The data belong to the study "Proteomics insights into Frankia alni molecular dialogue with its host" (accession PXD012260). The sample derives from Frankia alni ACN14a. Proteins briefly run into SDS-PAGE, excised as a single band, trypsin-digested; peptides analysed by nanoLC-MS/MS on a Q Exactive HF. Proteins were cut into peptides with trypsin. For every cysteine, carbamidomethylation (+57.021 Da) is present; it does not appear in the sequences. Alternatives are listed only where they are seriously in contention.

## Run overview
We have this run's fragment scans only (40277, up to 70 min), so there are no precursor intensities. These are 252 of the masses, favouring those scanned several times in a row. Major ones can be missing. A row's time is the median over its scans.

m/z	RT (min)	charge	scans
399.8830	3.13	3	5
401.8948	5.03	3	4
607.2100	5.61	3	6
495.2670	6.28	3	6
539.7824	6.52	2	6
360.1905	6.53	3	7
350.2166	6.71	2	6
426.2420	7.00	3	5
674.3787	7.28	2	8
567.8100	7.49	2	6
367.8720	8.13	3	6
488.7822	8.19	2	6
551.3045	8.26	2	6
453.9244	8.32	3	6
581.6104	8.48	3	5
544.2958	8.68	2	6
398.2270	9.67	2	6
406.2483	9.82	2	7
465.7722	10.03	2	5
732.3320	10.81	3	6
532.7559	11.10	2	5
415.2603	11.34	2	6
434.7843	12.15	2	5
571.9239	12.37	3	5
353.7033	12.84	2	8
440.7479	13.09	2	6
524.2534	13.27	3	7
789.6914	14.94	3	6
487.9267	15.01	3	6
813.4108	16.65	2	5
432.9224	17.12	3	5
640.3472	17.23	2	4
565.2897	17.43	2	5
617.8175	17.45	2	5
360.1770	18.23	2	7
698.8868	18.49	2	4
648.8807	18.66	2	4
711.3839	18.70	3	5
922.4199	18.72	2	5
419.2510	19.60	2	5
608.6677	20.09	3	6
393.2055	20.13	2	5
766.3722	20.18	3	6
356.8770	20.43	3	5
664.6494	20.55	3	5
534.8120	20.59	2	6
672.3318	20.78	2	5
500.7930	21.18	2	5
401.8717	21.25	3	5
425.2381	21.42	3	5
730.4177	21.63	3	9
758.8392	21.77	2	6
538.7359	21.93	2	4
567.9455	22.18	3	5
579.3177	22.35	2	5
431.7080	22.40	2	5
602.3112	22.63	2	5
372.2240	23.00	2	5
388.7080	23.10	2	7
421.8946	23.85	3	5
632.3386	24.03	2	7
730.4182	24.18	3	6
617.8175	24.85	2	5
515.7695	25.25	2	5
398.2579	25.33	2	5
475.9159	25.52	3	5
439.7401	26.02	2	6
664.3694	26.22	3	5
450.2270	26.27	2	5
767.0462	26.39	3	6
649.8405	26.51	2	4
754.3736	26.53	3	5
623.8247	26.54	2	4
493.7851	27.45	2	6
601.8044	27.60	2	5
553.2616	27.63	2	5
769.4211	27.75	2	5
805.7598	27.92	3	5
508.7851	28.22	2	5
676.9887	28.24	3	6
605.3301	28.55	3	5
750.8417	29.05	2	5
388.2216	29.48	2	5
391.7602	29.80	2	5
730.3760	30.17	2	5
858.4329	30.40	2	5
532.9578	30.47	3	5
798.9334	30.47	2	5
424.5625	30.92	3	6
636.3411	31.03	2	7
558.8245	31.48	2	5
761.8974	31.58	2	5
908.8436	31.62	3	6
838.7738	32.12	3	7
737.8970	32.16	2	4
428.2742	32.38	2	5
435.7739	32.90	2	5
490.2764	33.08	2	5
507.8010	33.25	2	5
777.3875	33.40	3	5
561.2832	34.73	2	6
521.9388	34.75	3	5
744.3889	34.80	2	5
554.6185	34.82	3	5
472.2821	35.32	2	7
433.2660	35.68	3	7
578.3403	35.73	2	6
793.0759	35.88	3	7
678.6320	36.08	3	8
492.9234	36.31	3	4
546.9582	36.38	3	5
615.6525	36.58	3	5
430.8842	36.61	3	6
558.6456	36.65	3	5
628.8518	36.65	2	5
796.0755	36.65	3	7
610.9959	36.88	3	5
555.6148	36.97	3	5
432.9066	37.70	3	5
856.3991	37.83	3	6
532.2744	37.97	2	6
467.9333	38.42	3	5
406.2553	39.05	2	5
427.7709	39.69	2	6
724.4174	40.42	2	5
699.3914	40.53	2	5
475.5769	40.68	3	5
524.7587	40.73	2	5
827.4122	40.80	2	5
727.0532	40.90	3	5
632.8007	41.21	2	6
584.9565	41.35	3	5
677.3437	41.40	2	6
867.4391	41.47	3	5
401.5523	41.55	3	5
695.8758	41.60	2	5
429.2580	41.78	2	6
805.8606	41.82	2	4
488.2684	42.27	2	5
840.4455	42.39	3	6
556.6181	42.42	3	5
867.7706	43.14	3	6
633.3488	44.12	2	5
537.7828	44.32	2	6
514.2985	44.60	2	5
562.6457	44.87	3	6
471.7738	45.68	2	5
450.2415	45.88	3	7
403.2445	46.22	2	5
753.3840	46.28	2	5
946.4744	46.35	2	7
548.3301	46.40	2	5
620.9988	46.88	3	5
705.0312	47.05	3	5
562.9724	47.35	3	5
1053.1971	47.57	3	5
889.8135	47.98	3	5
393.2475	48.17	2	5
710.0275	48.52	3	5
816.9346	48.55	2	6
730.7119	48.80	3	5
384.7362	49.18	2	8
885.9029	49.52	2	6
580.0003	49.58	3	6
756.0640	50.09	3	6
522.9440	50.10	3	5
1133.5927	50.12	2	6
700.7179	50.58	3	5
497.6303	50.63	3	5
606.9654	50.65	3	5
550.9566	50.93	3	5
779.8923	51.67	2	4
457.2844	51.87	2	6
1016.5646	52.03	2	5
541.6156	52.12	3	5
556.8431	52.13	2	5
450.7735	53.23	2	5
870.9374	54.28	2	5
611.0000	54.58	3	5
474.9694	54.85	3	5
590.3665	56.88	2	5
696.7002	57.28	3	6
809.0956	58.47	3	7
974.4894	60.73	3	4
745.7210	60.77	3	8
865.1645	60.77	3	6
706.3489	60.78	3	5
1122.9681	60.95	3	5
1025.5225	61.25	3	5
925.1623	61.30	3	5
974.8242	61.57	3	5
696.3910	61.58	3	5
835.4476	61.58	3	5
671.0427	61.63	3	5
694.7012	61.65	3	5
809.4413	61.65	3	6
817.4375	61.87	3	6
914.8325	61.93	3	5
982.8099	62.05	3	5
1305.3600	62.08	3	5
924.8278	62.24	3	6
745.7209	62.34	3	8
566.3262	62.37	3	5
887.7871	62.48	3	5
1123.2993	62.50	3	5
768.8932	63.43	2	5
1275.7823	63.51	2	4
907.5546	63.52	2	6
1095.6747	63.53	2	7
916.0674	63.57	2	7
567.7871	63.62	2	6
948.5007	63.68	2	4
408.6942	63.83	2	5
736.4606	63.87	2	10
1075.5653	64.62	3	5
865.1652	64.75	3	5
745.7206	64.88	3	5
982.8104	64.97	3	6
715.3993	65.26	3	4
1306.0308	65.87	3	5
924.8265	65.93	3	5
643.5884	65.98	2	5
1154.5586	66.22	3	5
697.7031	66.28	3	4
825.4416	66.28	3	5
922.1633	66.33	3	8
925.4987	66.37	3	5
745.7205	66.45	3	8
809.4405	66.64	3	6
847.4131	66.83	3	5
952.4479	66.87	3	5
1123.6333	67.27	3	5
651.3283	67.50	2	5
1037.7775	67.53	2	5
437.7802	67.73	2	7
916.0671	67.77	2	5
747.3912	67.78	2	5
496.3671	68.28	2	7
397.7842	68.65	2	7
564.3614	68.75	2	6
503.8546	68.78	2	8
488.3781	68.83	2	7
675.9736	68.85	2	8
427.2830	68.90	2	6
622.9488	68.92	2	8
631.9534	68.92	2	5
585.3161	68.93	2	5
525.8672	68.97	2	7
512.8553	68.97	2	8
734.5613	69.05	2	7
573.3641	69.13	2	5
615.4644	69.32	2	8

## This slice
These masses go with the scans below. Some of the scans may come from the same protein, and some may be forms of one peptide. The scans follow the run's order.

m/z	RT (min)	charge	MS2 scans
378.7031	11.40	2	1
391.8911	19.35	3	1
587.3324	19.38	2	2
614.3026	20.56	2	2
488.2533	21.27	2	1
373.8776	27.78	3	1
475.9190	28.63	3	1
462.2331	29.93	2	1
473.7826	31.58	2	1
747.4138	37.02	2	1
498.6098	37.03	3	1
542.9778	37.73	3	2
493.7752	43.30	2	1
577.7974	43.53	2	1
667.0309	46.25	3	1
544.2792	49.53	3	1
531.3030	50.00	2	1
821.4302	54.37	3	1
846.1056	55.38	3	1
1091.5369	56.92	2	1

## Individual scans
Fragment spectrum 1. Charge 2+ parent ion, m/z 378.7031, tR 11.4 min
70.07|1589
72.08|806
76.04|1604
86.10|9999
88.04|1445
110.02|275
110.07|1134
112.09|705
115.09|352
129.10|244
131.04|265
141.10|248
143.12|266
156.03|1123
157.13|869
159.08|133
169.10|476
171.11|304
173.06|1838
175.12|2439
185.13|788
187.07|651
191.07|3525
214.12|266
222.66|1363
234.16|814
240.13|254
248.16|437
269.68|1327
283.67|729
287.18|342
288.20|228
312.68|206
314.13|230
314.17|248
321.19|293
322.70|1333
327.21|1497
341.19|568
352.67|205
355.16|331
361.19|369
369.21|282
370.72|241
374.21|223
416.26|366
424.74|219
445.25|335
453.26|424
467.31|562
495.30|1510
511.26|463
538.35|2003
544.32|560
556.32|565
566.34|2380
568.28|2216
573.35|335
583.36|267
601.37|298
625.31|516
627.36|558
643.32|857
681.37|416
Labelled peaks:
- y1, 76.04
- y2, 191.07
- y7, 643.32
- b2, 171.11
- b3, 327.21
- b5, 495.30
- b5^2+, 248.16
- b6, 566.34
- b6^2+, 283.67
- b7, 681.37
- b7^2+, 341.19
- y2-18, 173.06
- y6-18, 568.28
- y7-18, 625.31
- a2, 143.12
- a5, 467.31
- a6, 538.35
- int(PA-28), 141.10
- int(AD-28), 159.08
- int(PA), 169.10
- int(AD), 187.07
- int(PAA), 240.13
- int(PAAD), 355.16
- immonium P, 70.07
- immonium L/I, 86.10
- immonium D, 88.04
- immonium R-17, 112.09
Peptide: LGRPAADG, confident

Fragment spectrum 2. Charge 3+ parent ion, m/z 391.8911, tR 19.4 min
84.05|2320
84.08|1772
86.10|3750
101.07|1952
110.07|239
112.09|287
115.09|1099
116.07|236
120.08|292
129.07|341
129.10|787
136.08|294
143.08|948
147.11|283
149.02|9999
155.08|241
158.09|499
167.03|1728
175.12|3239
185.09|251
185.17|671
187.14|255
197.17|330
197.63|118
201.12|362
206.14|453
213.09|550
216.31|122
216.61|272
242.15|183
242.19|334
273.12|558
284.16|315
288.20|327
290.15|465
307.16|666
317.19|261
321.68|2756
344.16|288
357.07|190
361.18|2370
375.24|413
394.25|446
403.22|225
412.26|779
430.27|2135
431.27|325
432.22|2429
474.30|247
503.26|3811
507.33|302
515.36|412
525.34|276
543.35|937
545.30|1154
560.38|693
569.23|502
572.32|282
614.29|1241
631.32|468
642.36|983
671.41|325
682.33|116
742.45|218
Labelled peaks:
- y1, 175.12
- y2, 290.15
- y3, 361.18
- y4, 432.22
- y4^2+, 216.61
- y5, 503.26
- y6, 631.32
- b2, 242.19
- b5, 543.35
- b6, 671.41
- b7, 742.45
- y1-17, 158.09
- y2-17, 273.12
- y3-17, 344.16
- y6-17, 614.29
- y6-18^2+, 307.16
- b4-18, 412.26
- b5-18, 525.34
- a5, 515.36
- int(AA-28), 115.09
- int(AA), 143.08
- int(LS), 201.12
- int(LQ), 242.15
- immonium Q-17, 84.05
- immonium K-17, 84.08
- immonium L/I, 86.10
- immonium Q, 101.07
- immonium R-17, 112.09
Peptide: KLSTLQAAADR, confident

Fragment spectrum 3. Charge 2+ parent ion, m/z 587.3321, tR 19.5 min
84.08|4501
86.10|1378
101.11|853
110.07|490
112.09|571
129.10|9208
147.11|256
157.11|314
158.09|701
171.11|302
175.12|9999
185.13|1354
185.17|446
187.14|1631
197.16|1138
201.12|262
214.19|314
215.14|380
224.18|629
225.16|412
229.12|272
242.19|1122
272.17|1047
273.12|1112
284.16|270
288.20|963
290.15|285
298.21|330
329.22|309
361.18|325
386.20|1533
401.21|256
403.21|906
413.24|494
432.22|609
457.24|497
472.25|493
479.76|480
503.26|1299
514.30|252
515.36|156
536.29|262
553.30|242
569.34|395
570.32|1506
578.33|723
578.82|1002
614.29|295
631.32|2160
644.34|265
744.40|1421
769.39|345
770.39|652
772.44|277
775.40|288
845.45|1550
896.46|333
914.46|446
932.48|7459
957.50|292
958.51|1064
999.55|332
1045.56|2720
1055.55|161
The same neutral mass as scan 2, in a different charge state and at about the same time. Recurring here: that scan's b2, y1, y2, y3, y4, y5 and y6.
Labelled peaks:
- y1, 175.12
- y2, 290.15
- y3, 361.18
- y4, 432.22
- y5, 503.26
- y6, 631.32
- y7, 744.40
- y8, 845.45
- y9, 932.48
- y10, 1045.56
- b2, 242.19
- b3, 329.22
- b10, 999.55
- y1-18, 157.11
- y1-17, 158.09
- y2-17, 273.12
- y6-17, 614.29
- y9-18, 914.46
- b2-18, 224.18
- b2-17, 225.16
- b4-17, 413.24
- a1, 101.11
- a2, 214.19
- precursor-18^2+, 578.33
- precursor-17^2+, 578.82
- int(TL-28), 187.14
- int(LS), 201.12
- int(TL), 215.14
- immonium K-17, 84.08
- immonium L/I, 86.10
- immonium R-17, 112.09
Peptide: KLSTLQAAADR, confident

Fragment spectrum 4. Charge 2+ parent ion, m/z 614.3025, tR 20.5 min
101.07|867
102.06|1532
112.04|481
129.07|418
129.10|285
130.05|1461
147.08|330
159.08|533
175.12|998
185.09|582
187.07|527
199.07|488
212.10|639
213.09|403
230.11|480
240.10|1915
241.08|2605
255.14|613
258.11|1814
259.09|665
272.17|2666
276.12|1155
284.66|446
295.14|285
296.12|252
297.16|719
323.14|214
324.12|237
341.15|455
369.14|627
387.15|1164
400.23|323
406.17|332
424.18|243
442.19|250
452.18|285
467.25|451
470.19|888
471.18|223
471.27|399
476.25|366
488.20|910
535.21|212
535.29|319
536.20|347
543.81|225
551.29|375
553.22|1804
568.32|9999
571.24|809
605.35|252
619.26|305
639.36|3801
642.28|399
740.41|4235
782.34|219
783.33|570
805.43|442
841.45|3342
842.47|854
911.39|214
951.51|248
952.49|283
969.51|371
Labelled peaks:
- y1, 175.12
- y2, 272.17
- y3, 400.23
- y4, 471.27
- y5, 568.32
- y5^2+, 284.66
- y6, 639.36
- y7, 740.41
- y8, 841.45
- y9, 969.51
- b1, 130.05
- b2, 259.09
- b3, 387.15
- b4, 488.20
- y2-17, 255.14
- y5-17, 551.29
- y9-18, 951.51
- y9-17, 952.49
- y9-18^2+, 476.25
- b2-18, 241.08
- b3-18, 369.14
- b4-18, 470.19
- b5-18, 571.24
- b6-18, 642.28
- a1, 102.06
- int(QT-18), 212.10
- int(QT), 230.11
- int(EQ-18), 240.10
- int(EQ), 258.11
- int(PAQ), 297.16
- immonium Q, 101.07
Peptide: [Acetyl]-SEQTTAPAQPR, confident

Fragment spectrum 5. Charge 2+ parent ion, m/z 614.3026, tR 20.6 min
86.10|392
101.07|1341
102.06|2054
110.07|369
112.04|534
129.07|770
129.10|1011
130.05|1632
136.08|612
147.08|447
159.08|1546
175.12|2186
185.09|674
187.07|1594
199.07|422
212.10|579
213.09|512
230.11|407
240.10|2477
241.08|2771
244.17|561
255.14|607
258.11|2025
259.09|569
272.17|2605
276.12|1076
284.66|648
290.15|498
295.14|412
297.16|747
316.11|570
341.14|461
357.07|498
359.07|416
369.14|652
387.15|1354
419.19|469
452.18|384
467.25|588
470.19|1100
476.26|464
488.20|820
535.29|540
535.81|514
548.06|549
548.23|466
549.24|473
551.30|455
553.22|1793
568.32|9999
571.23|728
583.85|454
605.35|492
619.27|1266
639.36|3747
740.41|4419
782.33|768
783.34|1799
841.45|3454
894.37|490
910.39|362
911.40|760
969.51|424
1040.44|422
Same precursor as scan 4 and at about the same time. Shared peaks include scan 4's y1, y2, y5, y5^2+, y6, y7, y8 and y9.
Labelled peaks:
- y1, 175.12
- y2, 272.17
- y5, 568.32
- y5^2+, 284.66
- y6, 639.36
- y7, 740.41
- y8, 841.45
- y9, 969.51
- b1, 130.05
- b3, 387.15
- b4, 488.20
- y2-17, 255.14
- y5-17, 551.30
- y9-18^2+, 476.26
- b2-18, 241.08
- b3-18, 369.14
- b4-18, 470.19
- b5-18, 571.23
- a1, 102.06
- int(QT-18), 212.10
- int(QT), 230.11
- int(EQ-18), 240.10
- int(EQ), 258.11
- int(PAQ), 297.16
- immonium Q, 101.07
Peptide: [Acetyl]-SEQTTAPAQPR, confident

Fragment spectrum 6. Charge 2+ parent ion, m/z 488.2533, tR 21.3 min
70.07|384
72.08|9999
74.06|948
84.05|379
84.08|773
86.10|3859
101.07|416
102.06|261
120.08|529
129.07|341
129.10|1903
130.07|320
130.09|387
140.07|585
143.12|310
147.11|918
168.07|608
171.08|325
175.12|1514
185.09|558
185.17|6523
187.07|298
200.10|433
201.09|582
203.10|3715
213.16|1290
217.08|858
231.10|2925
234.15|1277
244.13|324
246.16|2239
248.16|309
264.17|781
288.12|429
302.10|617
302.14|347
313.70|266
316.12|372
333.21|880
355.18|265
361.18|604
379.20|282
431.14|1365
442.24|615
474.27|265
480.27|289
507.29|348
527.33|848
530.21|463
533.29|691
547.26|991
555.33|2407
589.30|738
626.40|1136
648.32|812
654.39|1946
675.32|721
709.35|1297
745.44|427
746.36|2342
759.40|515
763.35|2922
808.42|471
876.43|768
Labelled peaks:
- y1, 147.11
- y2, 234.15
- y3, 333.21
- y5, 533.29
- y6, 648.32
- y7, 763.35
- y8, 876.43
- b2, 213.16
- y1-18, 129.10
- y1-17, 130.09
- a2, 185.17
- int(DA), 187.07
- int(AE), 201.09
- int(DDA), 302.10
- int(DAE), 316.12
- int(DDAE), 431.14
- immonium V, 72.08
- immonium E-18, 84.05
- immonium K-17, 84.08
- immonium L/I, 86.10
- immonium E, 102.06
Peptide: VLDDAEVSK, confident
Probably co-isolated: TEAQWDAR, charge 2, m/z 488.73; its peaks: y1 175.12, b2 231.10, y2 246.16, b3 302.14, y3 361.18, y4 547.26, y5 675.32, y6 746.36

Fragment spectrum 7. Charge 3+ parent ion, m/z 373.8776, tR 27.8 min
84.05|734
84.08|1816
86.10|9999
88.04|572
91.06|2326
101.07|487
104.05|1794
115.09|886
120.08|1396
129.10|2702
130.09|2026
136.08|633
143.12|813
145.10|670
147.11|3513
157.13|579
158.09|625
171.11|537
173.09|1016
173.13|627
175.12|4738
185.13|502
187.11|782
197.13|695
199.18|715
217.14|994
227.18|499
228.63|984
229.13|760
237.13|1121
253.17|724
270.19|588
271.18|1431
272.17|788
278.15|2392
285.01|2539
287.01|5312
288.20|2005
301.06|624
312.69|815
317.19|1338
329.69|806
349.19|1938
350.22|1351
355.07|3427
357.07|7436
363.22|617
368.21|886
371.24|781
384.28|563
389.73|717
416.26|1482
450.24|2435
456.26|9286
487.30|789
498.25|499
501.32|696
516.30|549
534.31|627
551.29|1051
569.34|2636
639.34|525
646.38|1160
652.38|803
Labelled peaks:
- y1, 147.11
- y2, 278.15
- y3, 349.19
- y4, 450.24
- y5, 551.29
- b2, 270.19
- b4, 456.26
- b4^2+, 228.63
- b5, 569.34
- y1-18, 129.10
- y1-17, 130.09
- b2-17, 253.17
- b6-18, 652.38
- immonium K-17, 84.08
- immonium L/I, 86.10
- immonium D, 88.04
- immonium M, 104.05
Peptide: LRADLTTAMK, confident
Probably co-isolated: VHLPSPAVAAR, charge 3, m/z 373.22; its peaks: y1 175.12, b2 237.13, y3 317.19, y4 416.26, y5 487.30, b5 534.31

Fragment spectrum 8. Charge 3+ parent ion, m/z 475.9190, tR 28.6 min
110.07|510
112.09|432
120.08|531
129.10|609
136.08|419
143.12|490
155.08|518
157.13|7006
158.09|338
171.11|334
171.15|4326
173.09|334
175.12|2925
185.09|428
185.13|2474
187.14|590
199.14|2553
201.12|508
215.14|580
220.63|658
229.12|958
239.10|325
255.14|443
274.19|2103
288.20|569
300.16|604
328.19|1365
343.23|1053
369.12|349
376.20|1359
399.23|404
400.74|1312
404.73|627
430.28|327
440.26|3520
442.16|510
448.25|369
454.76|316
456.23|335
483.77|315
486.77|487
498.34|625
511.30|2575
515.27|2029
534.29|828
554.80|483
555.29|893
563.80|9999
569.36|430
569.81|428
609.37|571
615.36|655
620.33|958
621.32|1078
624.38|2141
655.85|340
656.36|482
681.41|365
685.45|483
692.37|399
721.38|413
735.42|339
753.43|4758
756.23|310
Labelled peaks:
- y1, 175.12
- y6, 685.45
- y6^2+, 343.23
- y7^2+, 400.74
- y9^2+, 486.77
- y10^2+, 515.27
- y11^2+, 563.80
- y11^3+, 376.20
- b2, 185.13
- b3, 300.16
- y1-17, 158.09
- y11-18^2+, 554.80
- y11-17^2+, 555.29
- a2, 157.13
- int(VA-28), 143.12
- int(PG), 155.08
- int(VA), 171.11
- int(ID-28), 201.12
- int(ID), 229.12
- int(PGGDD), 442.16
- immonium R-17, 112.09
Peptide: AIDPGGDDVALARR, confident
Probably co-isolated: VVEIAPAPR, charge 2, m/z 476.28; its peaks: b2 199.14, b3 328.19, y4 440.26, y5 511.30, y6 624.38, y7 753.43

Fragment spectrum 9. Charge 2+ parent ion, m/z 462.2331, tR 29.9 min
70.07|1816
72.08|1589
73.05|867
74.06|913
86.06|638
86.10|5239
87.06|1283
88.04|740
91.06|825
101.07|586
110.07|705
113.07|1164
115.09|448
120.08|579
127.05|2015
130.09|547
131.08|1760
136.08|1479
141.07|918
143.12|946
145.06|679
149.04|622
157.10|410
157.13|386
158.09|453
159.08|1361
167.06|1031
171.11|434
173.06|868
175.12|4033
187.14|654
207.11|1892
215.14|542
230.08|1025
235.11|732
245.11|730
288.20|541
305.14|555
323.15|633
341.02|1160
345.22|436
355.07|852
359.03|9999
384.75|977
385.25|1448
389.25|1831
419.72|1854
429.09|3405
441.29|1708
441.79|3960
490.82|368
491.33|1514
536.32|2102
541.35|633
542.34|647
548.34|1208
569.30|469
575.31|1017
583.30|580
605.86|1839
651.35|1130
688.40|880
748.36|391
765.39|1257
Labelled peaks:
- y1, 175.12
- y2, 288.20
- y3, 389.25
- y4, 536.32
- y5, 651.35
- y6, 765.39
- b2, 159.08
- y1-17, 158.09
- y6-17, 748.36
- b2-18, 141.07
- a2, 131.08
- immonium T, 74.06
- immonium L/I, 86.10
- immonium N, 87.06
- immonium D, 88.04
- immonium F, 120.08
Peptide: GTNDFTIR, confident

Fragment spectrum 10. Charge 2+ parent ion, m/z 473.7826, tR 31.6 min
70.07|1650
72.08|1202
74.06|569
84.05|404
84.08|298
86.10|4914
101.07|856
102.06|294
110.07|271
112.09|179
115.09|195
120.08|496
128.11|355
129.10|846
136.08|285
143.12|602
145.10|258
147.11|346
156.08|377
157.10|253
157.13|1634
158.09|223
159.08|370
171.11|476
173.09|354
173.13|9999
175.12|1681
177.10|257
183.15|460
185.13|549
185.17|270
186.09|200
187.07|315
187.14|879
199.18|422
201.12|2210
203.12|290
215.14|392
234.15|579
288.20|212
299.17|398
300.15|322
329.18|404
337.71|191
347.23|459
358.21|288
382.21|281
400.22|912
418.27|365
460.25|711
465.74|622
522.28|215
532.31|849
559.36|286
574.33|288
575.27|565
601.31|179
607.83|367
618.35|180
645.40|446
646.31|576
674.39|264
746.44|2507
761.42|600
Labelled peaks:
- y1, 147.11
- y2, 234.15
- y3, 347.23
- y4, 418.27
- y5, 532.31
- y6, 645.40
- y7, 746.44
- b2, 201.12
- y1-18, 129.10
- a1, 74.06
- a2, 173.13
- int(AL-28), 157.13
- int(NA-28), 158.09
- int(AL), 185.13
- int(NA), 186.09
- int(TI-28), 187.14
- int(TI), 215.14
- int(INA), 299.17
- int(TIN), 329.18
- int(TINA), 400.22
- immonium V, 72.08
- immonium K-17, 84.08
- immonium L/I, 86.10
Peptide: TVTINALSK, confident

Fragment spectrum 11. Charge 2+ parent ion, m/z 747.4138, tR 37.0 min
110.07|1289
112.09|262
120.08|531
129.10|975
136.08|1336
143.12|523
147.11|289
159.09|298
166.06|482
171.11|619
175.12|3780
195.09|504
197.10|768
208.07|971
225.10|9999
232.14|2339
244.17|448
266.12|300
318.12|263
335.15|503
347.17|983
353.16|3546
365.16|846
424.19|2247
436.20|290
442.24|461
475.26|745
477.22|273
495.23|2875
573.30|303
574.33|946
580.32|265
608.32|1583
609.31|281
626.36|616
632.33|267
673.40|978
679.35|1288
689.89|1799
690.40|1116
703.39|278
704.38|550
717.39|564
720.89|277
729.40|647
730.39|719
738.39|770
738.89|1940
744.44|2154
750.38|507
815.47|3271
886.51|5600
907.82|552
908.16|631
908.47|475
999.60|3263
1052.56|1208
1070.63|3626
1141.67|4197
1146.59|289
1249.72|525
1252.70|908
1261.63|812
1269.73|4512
Labelled peaks:
- y1, 175.12
- y5, 475.26
- y6, 574.33
- y7, 673.40
- y8, 744.44
- y9, 815.47
- y10, 886.51
- y11, 999.60
- y12, 1070.63
- y13, 1141.67
- y14, 1269.73
- b2, 225.10
- b3, 353.16
- b4, 424.19
- b5, 495.23
- b6, 608.32
- b7, 679.35
- b8, 750.38
- y14-17, 1252.70
- y14-18^2+, 626.36
- b3-18, 335.15
- b5-18, 477.22
- b13-18^2+, 580.32
- a2, 197.10
- int(AV-28), 143.12
- int(AV), 171.11
- int(HQ), 266.12
- immonium H, 110.07
- immonium R-17, 112.09
Peptide: SHQAALAAAVVSAAAR, confident

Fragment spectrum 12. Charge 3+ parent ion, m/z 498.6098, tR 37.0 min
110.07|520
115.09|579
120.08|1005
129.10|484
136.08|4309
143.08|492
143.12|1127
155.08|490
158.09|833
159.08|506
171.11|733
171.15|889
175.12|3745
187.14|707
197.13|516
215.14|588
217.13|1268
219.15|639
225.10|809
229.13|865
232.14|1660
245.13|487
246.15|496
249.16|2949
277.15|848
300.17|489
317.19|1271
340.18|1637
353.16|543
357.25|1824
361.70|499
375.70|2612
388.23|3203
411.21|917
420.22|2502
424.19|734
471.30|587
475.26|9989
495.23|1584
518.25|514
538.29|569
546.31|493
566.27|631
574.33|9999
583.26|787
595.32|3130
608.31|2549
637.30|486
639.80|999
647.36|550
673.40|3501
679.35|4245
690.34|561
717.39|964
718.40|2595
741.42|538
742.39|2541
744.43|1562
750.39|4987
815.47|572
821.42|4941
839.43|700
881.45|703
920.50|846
The same neutral mass as scan 11, at another charge and at about the same time. The peaks in common include that scan's b7, b8, y1, y5, y6, y7, y8 and y9.
Labelled peaks:
- y1, 175.12
- y2, 246.15
- y3, 317.19
- y4, 388.23
- y5, 475.26
- y6, 574.33
- y7, 673.40
- y8, 744.43
- y9, 815.47
- b2, 225.10
- b3, 353.16
- b4, 424.19
- b5, 495.23
- b6, 608.31
- b7, 679.35
- b7^2+, 340.18
- b8, 750.39
- b8^2+, 375.70
- b9, 821.42
- b9^2+, 411.21
- b10, 920.50
- y1-17, 158.09
- y2-17, 229.13
- y3-17, 300.17
- int(AA-28), 115.09
- int(AA), 143.08
- int(AV-28), 143.12
- int(SA), 159.08
- int(AV), 171.11
- immonium H, 110.07
Peptide: SHQAALAAAVVSAAAR, confident

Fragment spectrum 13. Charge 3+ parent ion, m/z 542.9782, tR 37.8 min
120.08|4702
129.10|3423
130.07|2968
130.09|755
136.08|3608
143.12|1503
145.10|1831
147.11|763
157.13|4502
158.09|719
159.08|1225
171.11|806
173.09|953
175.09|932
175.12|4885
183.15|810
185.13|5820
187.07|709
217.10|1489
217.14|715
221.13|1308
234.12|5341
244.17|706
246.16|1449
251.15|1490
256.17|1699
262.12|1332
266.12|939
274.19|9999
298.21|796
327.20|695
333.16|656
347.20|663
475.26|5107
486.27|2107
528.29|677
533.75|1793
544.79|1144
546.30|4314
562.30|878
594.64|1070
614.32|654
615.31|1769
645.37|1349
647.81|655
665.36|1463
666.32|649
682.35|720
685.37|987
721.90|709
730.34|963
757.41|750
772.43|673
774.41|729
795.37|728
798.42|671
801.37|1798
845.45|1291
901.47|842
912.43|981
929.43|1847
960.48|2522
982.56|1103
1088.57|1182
Labelled peaks:
- y1, 175.12
- y2, 246.16
- y3, 347.20
- y5, 475.26
- y6, 546.30
- y7, 645.37
- y8, 774.41
- y9, 845.45
- y10, 960.48
- y11, 1088.57
- y11^2+, 544.79
- y14^2+, 665.36
- y15^2+, 721.90
- y16^2+, 757.41
- b2, 185.13
- b3, 298.21
- b10, 982.56
- y1-17, 158.09
- y6-18, 528.29
- a2, 157.13
- int(ALA), 256.17
- int(ALAA), 327.20
Peptide: LALAAVKDAEVAGATAR, confident

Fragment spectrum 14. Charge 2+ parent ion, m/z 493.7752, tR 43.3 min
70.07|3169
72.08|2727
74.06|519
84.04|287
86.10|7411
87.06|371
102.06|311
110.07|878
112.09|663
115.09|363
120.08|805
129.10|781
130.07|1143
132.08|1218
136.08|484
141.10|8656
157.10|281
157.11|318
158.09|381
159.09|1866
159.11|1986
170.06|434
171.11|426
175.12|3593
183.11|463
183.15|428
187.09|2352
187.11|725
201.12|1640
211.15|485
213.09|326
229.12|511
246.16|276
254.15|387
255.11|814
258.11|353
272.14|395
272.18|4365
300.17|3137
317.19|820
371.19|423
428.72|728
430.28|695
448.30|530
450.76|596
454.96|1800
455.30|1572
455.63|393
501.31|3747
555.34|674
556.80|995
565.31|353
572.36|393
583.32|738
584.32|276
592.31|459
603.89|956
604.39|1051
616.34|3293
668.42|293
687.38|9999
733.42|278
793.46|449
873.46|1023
Labelled peaks:
- y1, 175.12
- y2, 246.16
- y3, 317.19
- y4, 430.28
- y5, 501.31
- y6, 616.34
- y7, 687.38
- y8, 873.46
- b2, 300.17
- y1-18, 157.11
- y1-17, 158.09
- y8-17^2+, 428.72
- a2, 272.18
- int(ADA), 258.11
- int(ADAI), 371.19
- immonium L/I, 86.10
- immonium R-17, 112.09
- immonium W, 159.09
Peptide: LWADAIAAR, confident

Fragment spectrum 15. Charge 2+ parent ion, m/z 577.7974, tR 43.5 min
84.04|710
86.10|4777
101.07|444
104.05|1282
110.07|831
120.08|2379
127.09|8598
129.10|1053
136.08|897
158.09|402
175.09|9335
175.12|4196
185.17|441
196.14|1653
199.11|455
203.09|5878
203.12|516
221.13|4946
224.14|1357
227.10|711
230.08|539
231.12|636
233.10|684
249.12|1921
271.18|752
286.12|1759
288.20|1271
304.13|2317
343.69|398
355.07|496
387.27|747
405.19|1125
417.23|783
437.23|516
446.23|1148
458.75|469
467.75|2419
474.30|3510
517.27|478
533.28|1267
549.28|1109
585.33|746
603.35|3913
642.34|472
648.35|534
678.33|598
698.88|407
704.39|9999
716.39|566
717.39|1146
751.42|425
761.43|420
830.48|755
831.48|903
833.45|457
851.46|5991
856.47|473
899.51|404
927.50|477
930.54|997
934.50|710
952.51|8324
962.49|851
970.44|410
Labelled peaks:
- y1, 175.12
- y2, 288.20
- y3, 387.27
- y4, 474.30
- y5, 603.35
- y6, 704.39
- y7, 851.46
- y8, 952.51
- b2, 203.09
- b3, 304.13
- y1-17, 158.09
- y2-17, 271.18
- y5-18, 585.33
- y6-18^2+, 343.69
- y7-18, 833.45
- y7-18^2+, 417.23
- y8-18, 934.50
- y8-18^2+, 467.75
- y9-18^2+, 533.28
- b3-18, 286.12
- a2, 175.09
- int(TF-28), 221.13
- int(MT), 233.10
- int(TF), 249.12
- immonium E-18, 84.04
- immonium L/I, 86.10
- immonium M, 104.05
- immonium F, 120.08
Peptide: AMTFTESVIR, confident

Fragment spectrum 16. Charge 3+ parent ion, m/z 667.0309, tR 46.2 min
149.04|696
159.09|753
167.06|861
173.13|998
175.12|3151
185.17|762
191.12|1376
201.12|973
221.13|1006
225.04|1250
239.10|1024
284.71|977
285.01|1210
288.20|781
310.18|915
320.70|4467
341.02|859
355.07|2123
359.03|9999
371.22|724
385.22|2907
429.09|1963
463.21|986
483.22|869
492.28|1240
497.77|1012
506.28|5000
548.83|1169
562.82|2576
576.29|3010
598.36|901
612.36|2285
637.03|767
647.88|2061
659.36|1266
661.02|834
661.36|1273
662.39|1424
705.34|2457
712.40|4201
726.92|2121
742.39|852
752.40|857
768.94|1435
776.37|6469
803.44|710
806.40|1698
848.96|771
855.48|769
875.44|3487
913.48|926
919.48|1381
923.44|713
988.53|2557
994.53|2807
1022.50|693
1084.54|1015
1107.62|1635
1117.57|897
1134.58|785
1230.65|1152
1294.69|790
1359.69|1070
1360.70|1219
Labelled peaks:
- y1, 175.12
- y3, 463.21
- y4, 576.29
- y5, 705.34
- y6, 776.37
- y7, 875.44
- y8, 988.53
- y9, 1117.57
- y10, 1230.65
- y11, 1359.69
- b5^2+, 320.70
- b6^2+, 385.22
- b8^2+, 506.28
- b9^2+, 562.82
- b10^2+, 612.36
- b11^2+, 647.88
- b12^2+, 712.40
- b13^2+, 768.94
- b14^2+, 848.96
- b6-17, 752.40
- b8-17, 994.53
- b8-17^2+, 497.77
- b9-17, 1107.62
- a2, 185.17
- precursor-18^3+, 661.02
- precursor-17^3+, 661.36
- y11 isotope, 1360.70
Peptide: VLRRDELELVAELCQR, confident

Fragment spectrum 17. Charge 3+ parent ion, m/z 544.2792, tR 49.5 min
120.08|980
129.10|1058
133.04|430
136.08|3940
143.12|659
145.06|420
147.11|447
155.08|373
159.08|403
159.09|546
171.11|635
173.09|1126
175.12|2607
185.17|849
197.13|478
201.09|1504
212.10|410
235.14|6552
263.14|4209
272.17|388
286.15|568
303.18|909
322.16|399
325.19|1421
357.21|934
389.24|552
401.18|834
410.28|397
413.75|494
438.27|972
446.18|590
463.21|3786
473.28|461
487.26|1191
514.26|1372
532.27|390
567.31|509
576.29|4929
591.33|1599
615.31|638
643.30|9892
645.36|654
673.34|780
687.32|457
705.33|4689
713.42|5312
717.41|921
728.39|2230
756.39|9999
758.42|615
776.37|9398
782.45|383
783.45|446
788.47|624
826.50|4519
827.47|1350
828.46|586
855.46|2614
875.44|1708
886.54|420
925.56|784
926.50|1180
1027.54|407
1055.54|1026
Compared with scan 16, this peptide measures about 368.26 Da lighter. Shared peaks include scan 16's y1, y3, y4, y5, y6 and y7. Shifted by that mass, divided by the ion's charge: scan 16's b8^2+ to 322.16 (b5^2+ here).
Labelled peaks:
- y1, 175.12
- y2, 303.18
- y3, 463.21
- y4, 576.29
- y5, 705.33
- y6, 776.37
- y7, 875.44
- b3, 401.18
- b4, 514.26
- b5, 643.30
- b5^2+, 322.16
- b6, 756.39
- b7, 855.46
- b8, 926.50
- b9, 1055.54
- y2-17, 286.15
- y3-17, 446.18
- y5-18, 687.32
- a5, 615.31
- a6, 728.39
- a7, 827.47
- a9, 1027.54
- int(VA-28), 143.12
- int(VA), 171.11
- int(AE-28), 173.09
- int(AE), 201.09
- immonium C(cam), 133.04
Peptide: RDELELVAELCQR, confident

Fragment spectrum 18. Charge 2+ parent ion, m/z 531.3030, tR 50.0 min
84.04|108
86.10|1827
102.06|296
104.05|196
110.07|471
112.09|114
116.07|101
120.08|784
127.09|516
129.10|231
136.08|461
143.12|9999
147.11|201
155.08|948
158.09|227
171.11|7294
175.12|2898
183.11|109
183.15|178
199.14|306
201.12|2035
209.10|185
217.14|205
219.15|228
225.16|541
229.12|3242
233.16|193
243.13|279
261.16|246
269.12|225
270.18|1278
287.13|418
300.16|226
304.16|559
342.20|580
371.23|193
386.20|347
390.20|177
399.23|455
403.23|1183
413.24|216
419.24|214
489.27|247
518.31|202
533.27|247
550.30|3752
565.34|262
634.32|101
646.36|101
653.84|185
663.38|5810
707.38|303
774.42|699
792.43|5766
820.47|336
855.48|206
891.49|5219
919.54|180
Labelled peaks:
- y1, 175.12
- y2, 304.16
- y3, 403.23
- y4, 550.30
- y5, 663.38
- y6, 792.43
- y7, 891.49
- b2, 171.11
- b3, 270.18
- b4, 399.23
- y1-17, 158.09
- y2-17, 287.13
- y3-17, 386.20
- y4-17, 533.27
- y5-17, 646.36
- y6-18, 774.42
- a2, 143.12
- a4, 371.23
- int(VV), 199.14
- int(VE-28), 201.12
- int(VE), 229.12
- int(LF-28), 233.16
- int(EL), 243.13
- int(LF), 261.16
- int(VEL), 342.20
- int(ELF), 390.20
- int(VELF), 489.27
- immonium E-18, 84.04
- immonium L/I, 86.10
- immonium E, 102.06
- immonium R-17, 112.09
- immonium F, 120.08
Peptide: AVVELFVER, confident

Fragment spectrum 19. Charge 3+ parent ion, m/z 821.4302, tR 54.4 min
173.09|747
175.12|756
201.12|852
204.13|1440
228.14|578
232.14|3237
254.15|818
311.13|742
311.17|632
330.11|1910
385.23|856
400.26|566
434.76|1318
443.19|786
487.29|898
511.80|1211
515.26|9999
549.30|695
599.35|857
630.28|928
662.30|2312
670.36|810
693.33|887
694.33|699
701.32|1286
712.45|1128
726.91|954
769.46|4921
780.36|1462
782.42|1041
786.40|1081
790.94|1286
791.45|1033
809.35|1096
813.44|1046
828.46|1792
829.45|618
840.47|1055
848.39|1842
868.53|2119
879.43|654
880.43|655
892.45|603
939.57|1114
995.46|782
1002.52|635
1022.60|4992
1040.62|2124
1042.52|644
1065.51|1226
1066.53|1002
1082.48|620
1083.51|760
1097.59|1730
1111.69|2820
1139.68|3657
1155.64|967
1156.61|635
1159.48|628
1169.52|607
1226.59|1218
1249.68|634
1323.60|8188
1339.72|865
Labelled peaks:
- y1, 175.12
- y2, 232.14
- y5, 515.26
- y6, 630.28
- y7, 701.32
- y8, 848.39
- y9, 995.46
- y10, 1082.48
- y11, 1169.52
- y13, 1323.60
- y13^2+, 662.30
- b5, 599.35
- b7, 769.46
- b7^2+, 385.23
- b8, 868.53
- b8^2+, 434.76
- b9, 939.57
- b10, 1040.62
- b11, 1139.68
- b10-18, 1022.60
- b10-18^2+, 511.80
- a11, 1111.69
- int(AT), 173.09
- int(VT), 201.12
- int(GVA), 228.14
- int(VPG), 254.15
Peptide: RLVTEIGVATVPGSSFFADPADGR, confident

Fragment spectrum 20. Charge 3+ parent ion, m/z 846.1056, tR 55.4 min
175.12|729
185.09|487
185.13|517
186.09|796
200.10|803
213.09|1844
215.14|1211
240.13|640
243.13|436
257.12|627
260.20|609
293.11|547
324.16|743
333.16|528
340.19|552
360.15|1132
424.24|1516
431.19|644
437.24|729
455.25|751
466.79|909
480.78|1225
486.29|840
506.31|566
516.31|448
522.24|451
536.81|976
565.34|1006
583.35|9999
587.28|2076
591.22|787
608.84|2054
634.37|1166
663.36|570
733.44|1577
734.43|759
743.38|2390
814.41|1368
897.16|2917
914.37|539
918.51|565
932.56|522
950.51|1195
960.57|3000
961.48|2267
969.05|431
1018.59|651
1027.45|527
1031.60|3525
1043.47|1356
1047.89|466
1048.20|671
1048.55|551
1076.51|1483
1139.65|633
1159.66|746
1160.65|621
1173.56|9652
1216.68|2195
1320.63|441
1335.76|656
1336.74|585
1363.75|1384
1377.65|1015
Labelled peaks:
- y2, 260.20
- y4, 486.29
- y5, 583.35
- y6, 743.38
- y7, 814.41
- y8, 961.48
- y9, 1076.51
- y10, 1173.56
- y10^2+, 587.28
- y11, 1320.63
- y12, 1377.65
- b2, 185.13
- b5, 506.31
- b7, 634.37
- b8, 733.44
- b9^2+, 424.24
- b10, 960.57
- b10^2+, 480.78
- b11, 1031.60
- b11^2+, 516.31
- b12, 1159.66
- b13, 1216.68
- b13^2+, 608.84
- b14, 1363.75
- y5-18, 565.34
- a10, 932.56
- a14, 1335.76
- int(PD-28), 185.09
- int(QG), 186.09
- int(AQ), 200.10
- int(PD), 213.09
- int(EL-28), 215.14
- int(EL), 243.13
- int(AQG), 257.12
- int(PPE), 324.16
- int(QGF), 333.16
- int(PEL), 340.19
- int(FPD), 360.15
- int(PDFA), 431.19
- int(PPEL), 437.24
- int(PDFAC), 591.22
Peptide: LALAHGAVNLAQGFPDFACPPELK, confident

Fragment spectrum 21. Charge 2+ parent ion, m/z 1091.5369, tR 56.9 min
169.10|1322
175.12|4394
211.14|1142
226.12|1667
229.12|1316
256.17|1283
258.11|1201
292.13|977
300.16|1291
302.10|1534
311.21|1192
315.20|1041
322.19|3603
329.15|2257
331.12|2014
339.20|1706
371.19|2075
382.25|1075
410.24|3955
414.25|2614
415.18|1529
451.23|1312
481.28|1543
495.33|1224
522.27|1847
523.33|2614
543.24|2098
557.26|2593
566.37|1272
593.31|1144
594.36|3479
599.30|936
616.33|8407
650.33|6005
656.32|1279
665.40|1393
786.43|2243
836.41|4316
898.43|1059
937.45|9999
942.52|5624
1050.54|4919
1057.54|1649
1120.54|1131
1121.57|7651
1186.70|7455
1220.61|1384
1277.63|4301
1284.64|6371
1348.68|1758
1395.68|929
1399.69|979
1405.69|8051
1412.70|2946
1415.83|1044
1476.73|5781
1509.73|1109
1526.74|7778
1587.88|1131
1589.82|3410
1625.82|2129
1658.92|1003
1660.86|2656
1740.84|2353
Labelled peaks:
- y1, 175.12
- y2, 322.19
- y3, 451.23
- y4, 522.27
- y5, 593.31
- y6, 650.33
- y7, 836.41
- y8, 937.45
- y9, 1050.54
- y10, 1121.57
- y11, 1284.64
- y12, 1412.70
- y13, 1526.74
- y14, 1625.82
- y15, 1740.84
- b3, 256.17
- b4, 371.19
- b6, 557.26
- b7, 656.32
- b9, 898.43
- y12-17, 1395.68
- int(ID), 229.12
- int(QY), 292.13
- int(AID), 300.16
- int(DAD), 302.10
- int(DVN), 329.15
- int(IDAD), 415.18
Peptide: AAIDADVNQYAITWGAAEFR, confident

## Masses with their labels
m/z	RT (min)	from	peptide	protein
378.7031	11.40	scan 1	LGRPAADG	Transaminase (Q0RCY4)
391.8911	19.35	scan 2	KLSTLQAAADR	Transaminase (Q0RCY4)
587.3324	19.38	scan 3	KLSTLQAAADR	Transaminase (Q0RCY4)
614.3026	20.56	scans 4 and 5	[Acetyl]-SEQTTAPAQPR	Transaminase (Q0RCY4)
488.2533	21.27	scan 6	VLDDAEVSK	GatB/YqeY domain-containing protein (Q0RBL6)
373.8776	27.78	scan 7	LRADLTTAMK	GatB/YqeY domain-containing protein (Q0RBL6)
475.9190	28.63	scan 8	AIDPGGDDVALARR	Transaminase (Q0RCY4)
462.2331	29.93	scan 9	GTNDFTIR	TetR-family transcriptional regulator (Q0RJV1)
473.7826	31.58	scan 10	TVTINALSK	Transaminase (Q0RCY4)
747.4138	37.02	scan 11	SHQAALAAAVVSAAAR	TetR-family transcriptional regulator (Q0RJV1)
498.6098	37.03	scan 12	SHQAALAAAVVSAAAR	TetR-family transcriptional regulator (Q0RJV1)
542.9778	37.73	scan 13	LALAAVKDAEVAGATAR	GatB/YqeY domain-containing protein (Q0RBL6)
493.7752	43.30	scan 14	LWADAIAAR	TetR-family transcriptional regulator (Q0RJV1)
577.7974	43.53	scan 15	AMTFTESVIR	Transaminase (Q0RCY4)
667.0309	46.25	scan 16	VLRRDELELVAELCQR	Transaminase (Q0RCY4)
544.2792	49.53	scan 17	RDELELVAELCQR	Transaminase (Q0RCY4)
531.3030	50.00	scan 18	AVVELFVER	TetR-family transcriptional regulator (Q0RJV1)
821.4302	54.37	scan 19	RLVTEIGVATVPGSSFFADPADGR	Transaminase (Q0RCY4)
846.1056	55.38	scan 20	LALAHGAVNLAQGFPDFACPPELK	Transaminase (Q0RCY4)
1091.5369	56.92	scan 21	AAIDADVNQYAITWGAAEFR	Transaminase (Q0RCY4)

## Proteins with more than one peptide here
- Scans 1, 2, 3, 4, 5, 8, 10, 15, 16, 17, 19, 20 and 21: 11 peptides of Transaminase (FRAAL6066, Q0RCY4). These scans cover residues 2-12, 17-26, 31-54, 59-78, 185-200, 235-243, 335-371, 381-391 and 395-402 of its 402 residues.
- Scans 6, 7 and 13: 3 peptides of GatB/YqeY domain-containing protein (FRAAL6545, Q0RBL6). These scans cover residues 16-25 and 37-62 of its 160 residues.
- Scans 9, 11, 12, 14 and 18: 4 peptides of TetR-family transcriptional regulator (FRAAL3566, Q0RJV1). These scans cover residues 34-50, 145-153 and 160-175 of its 226 residues.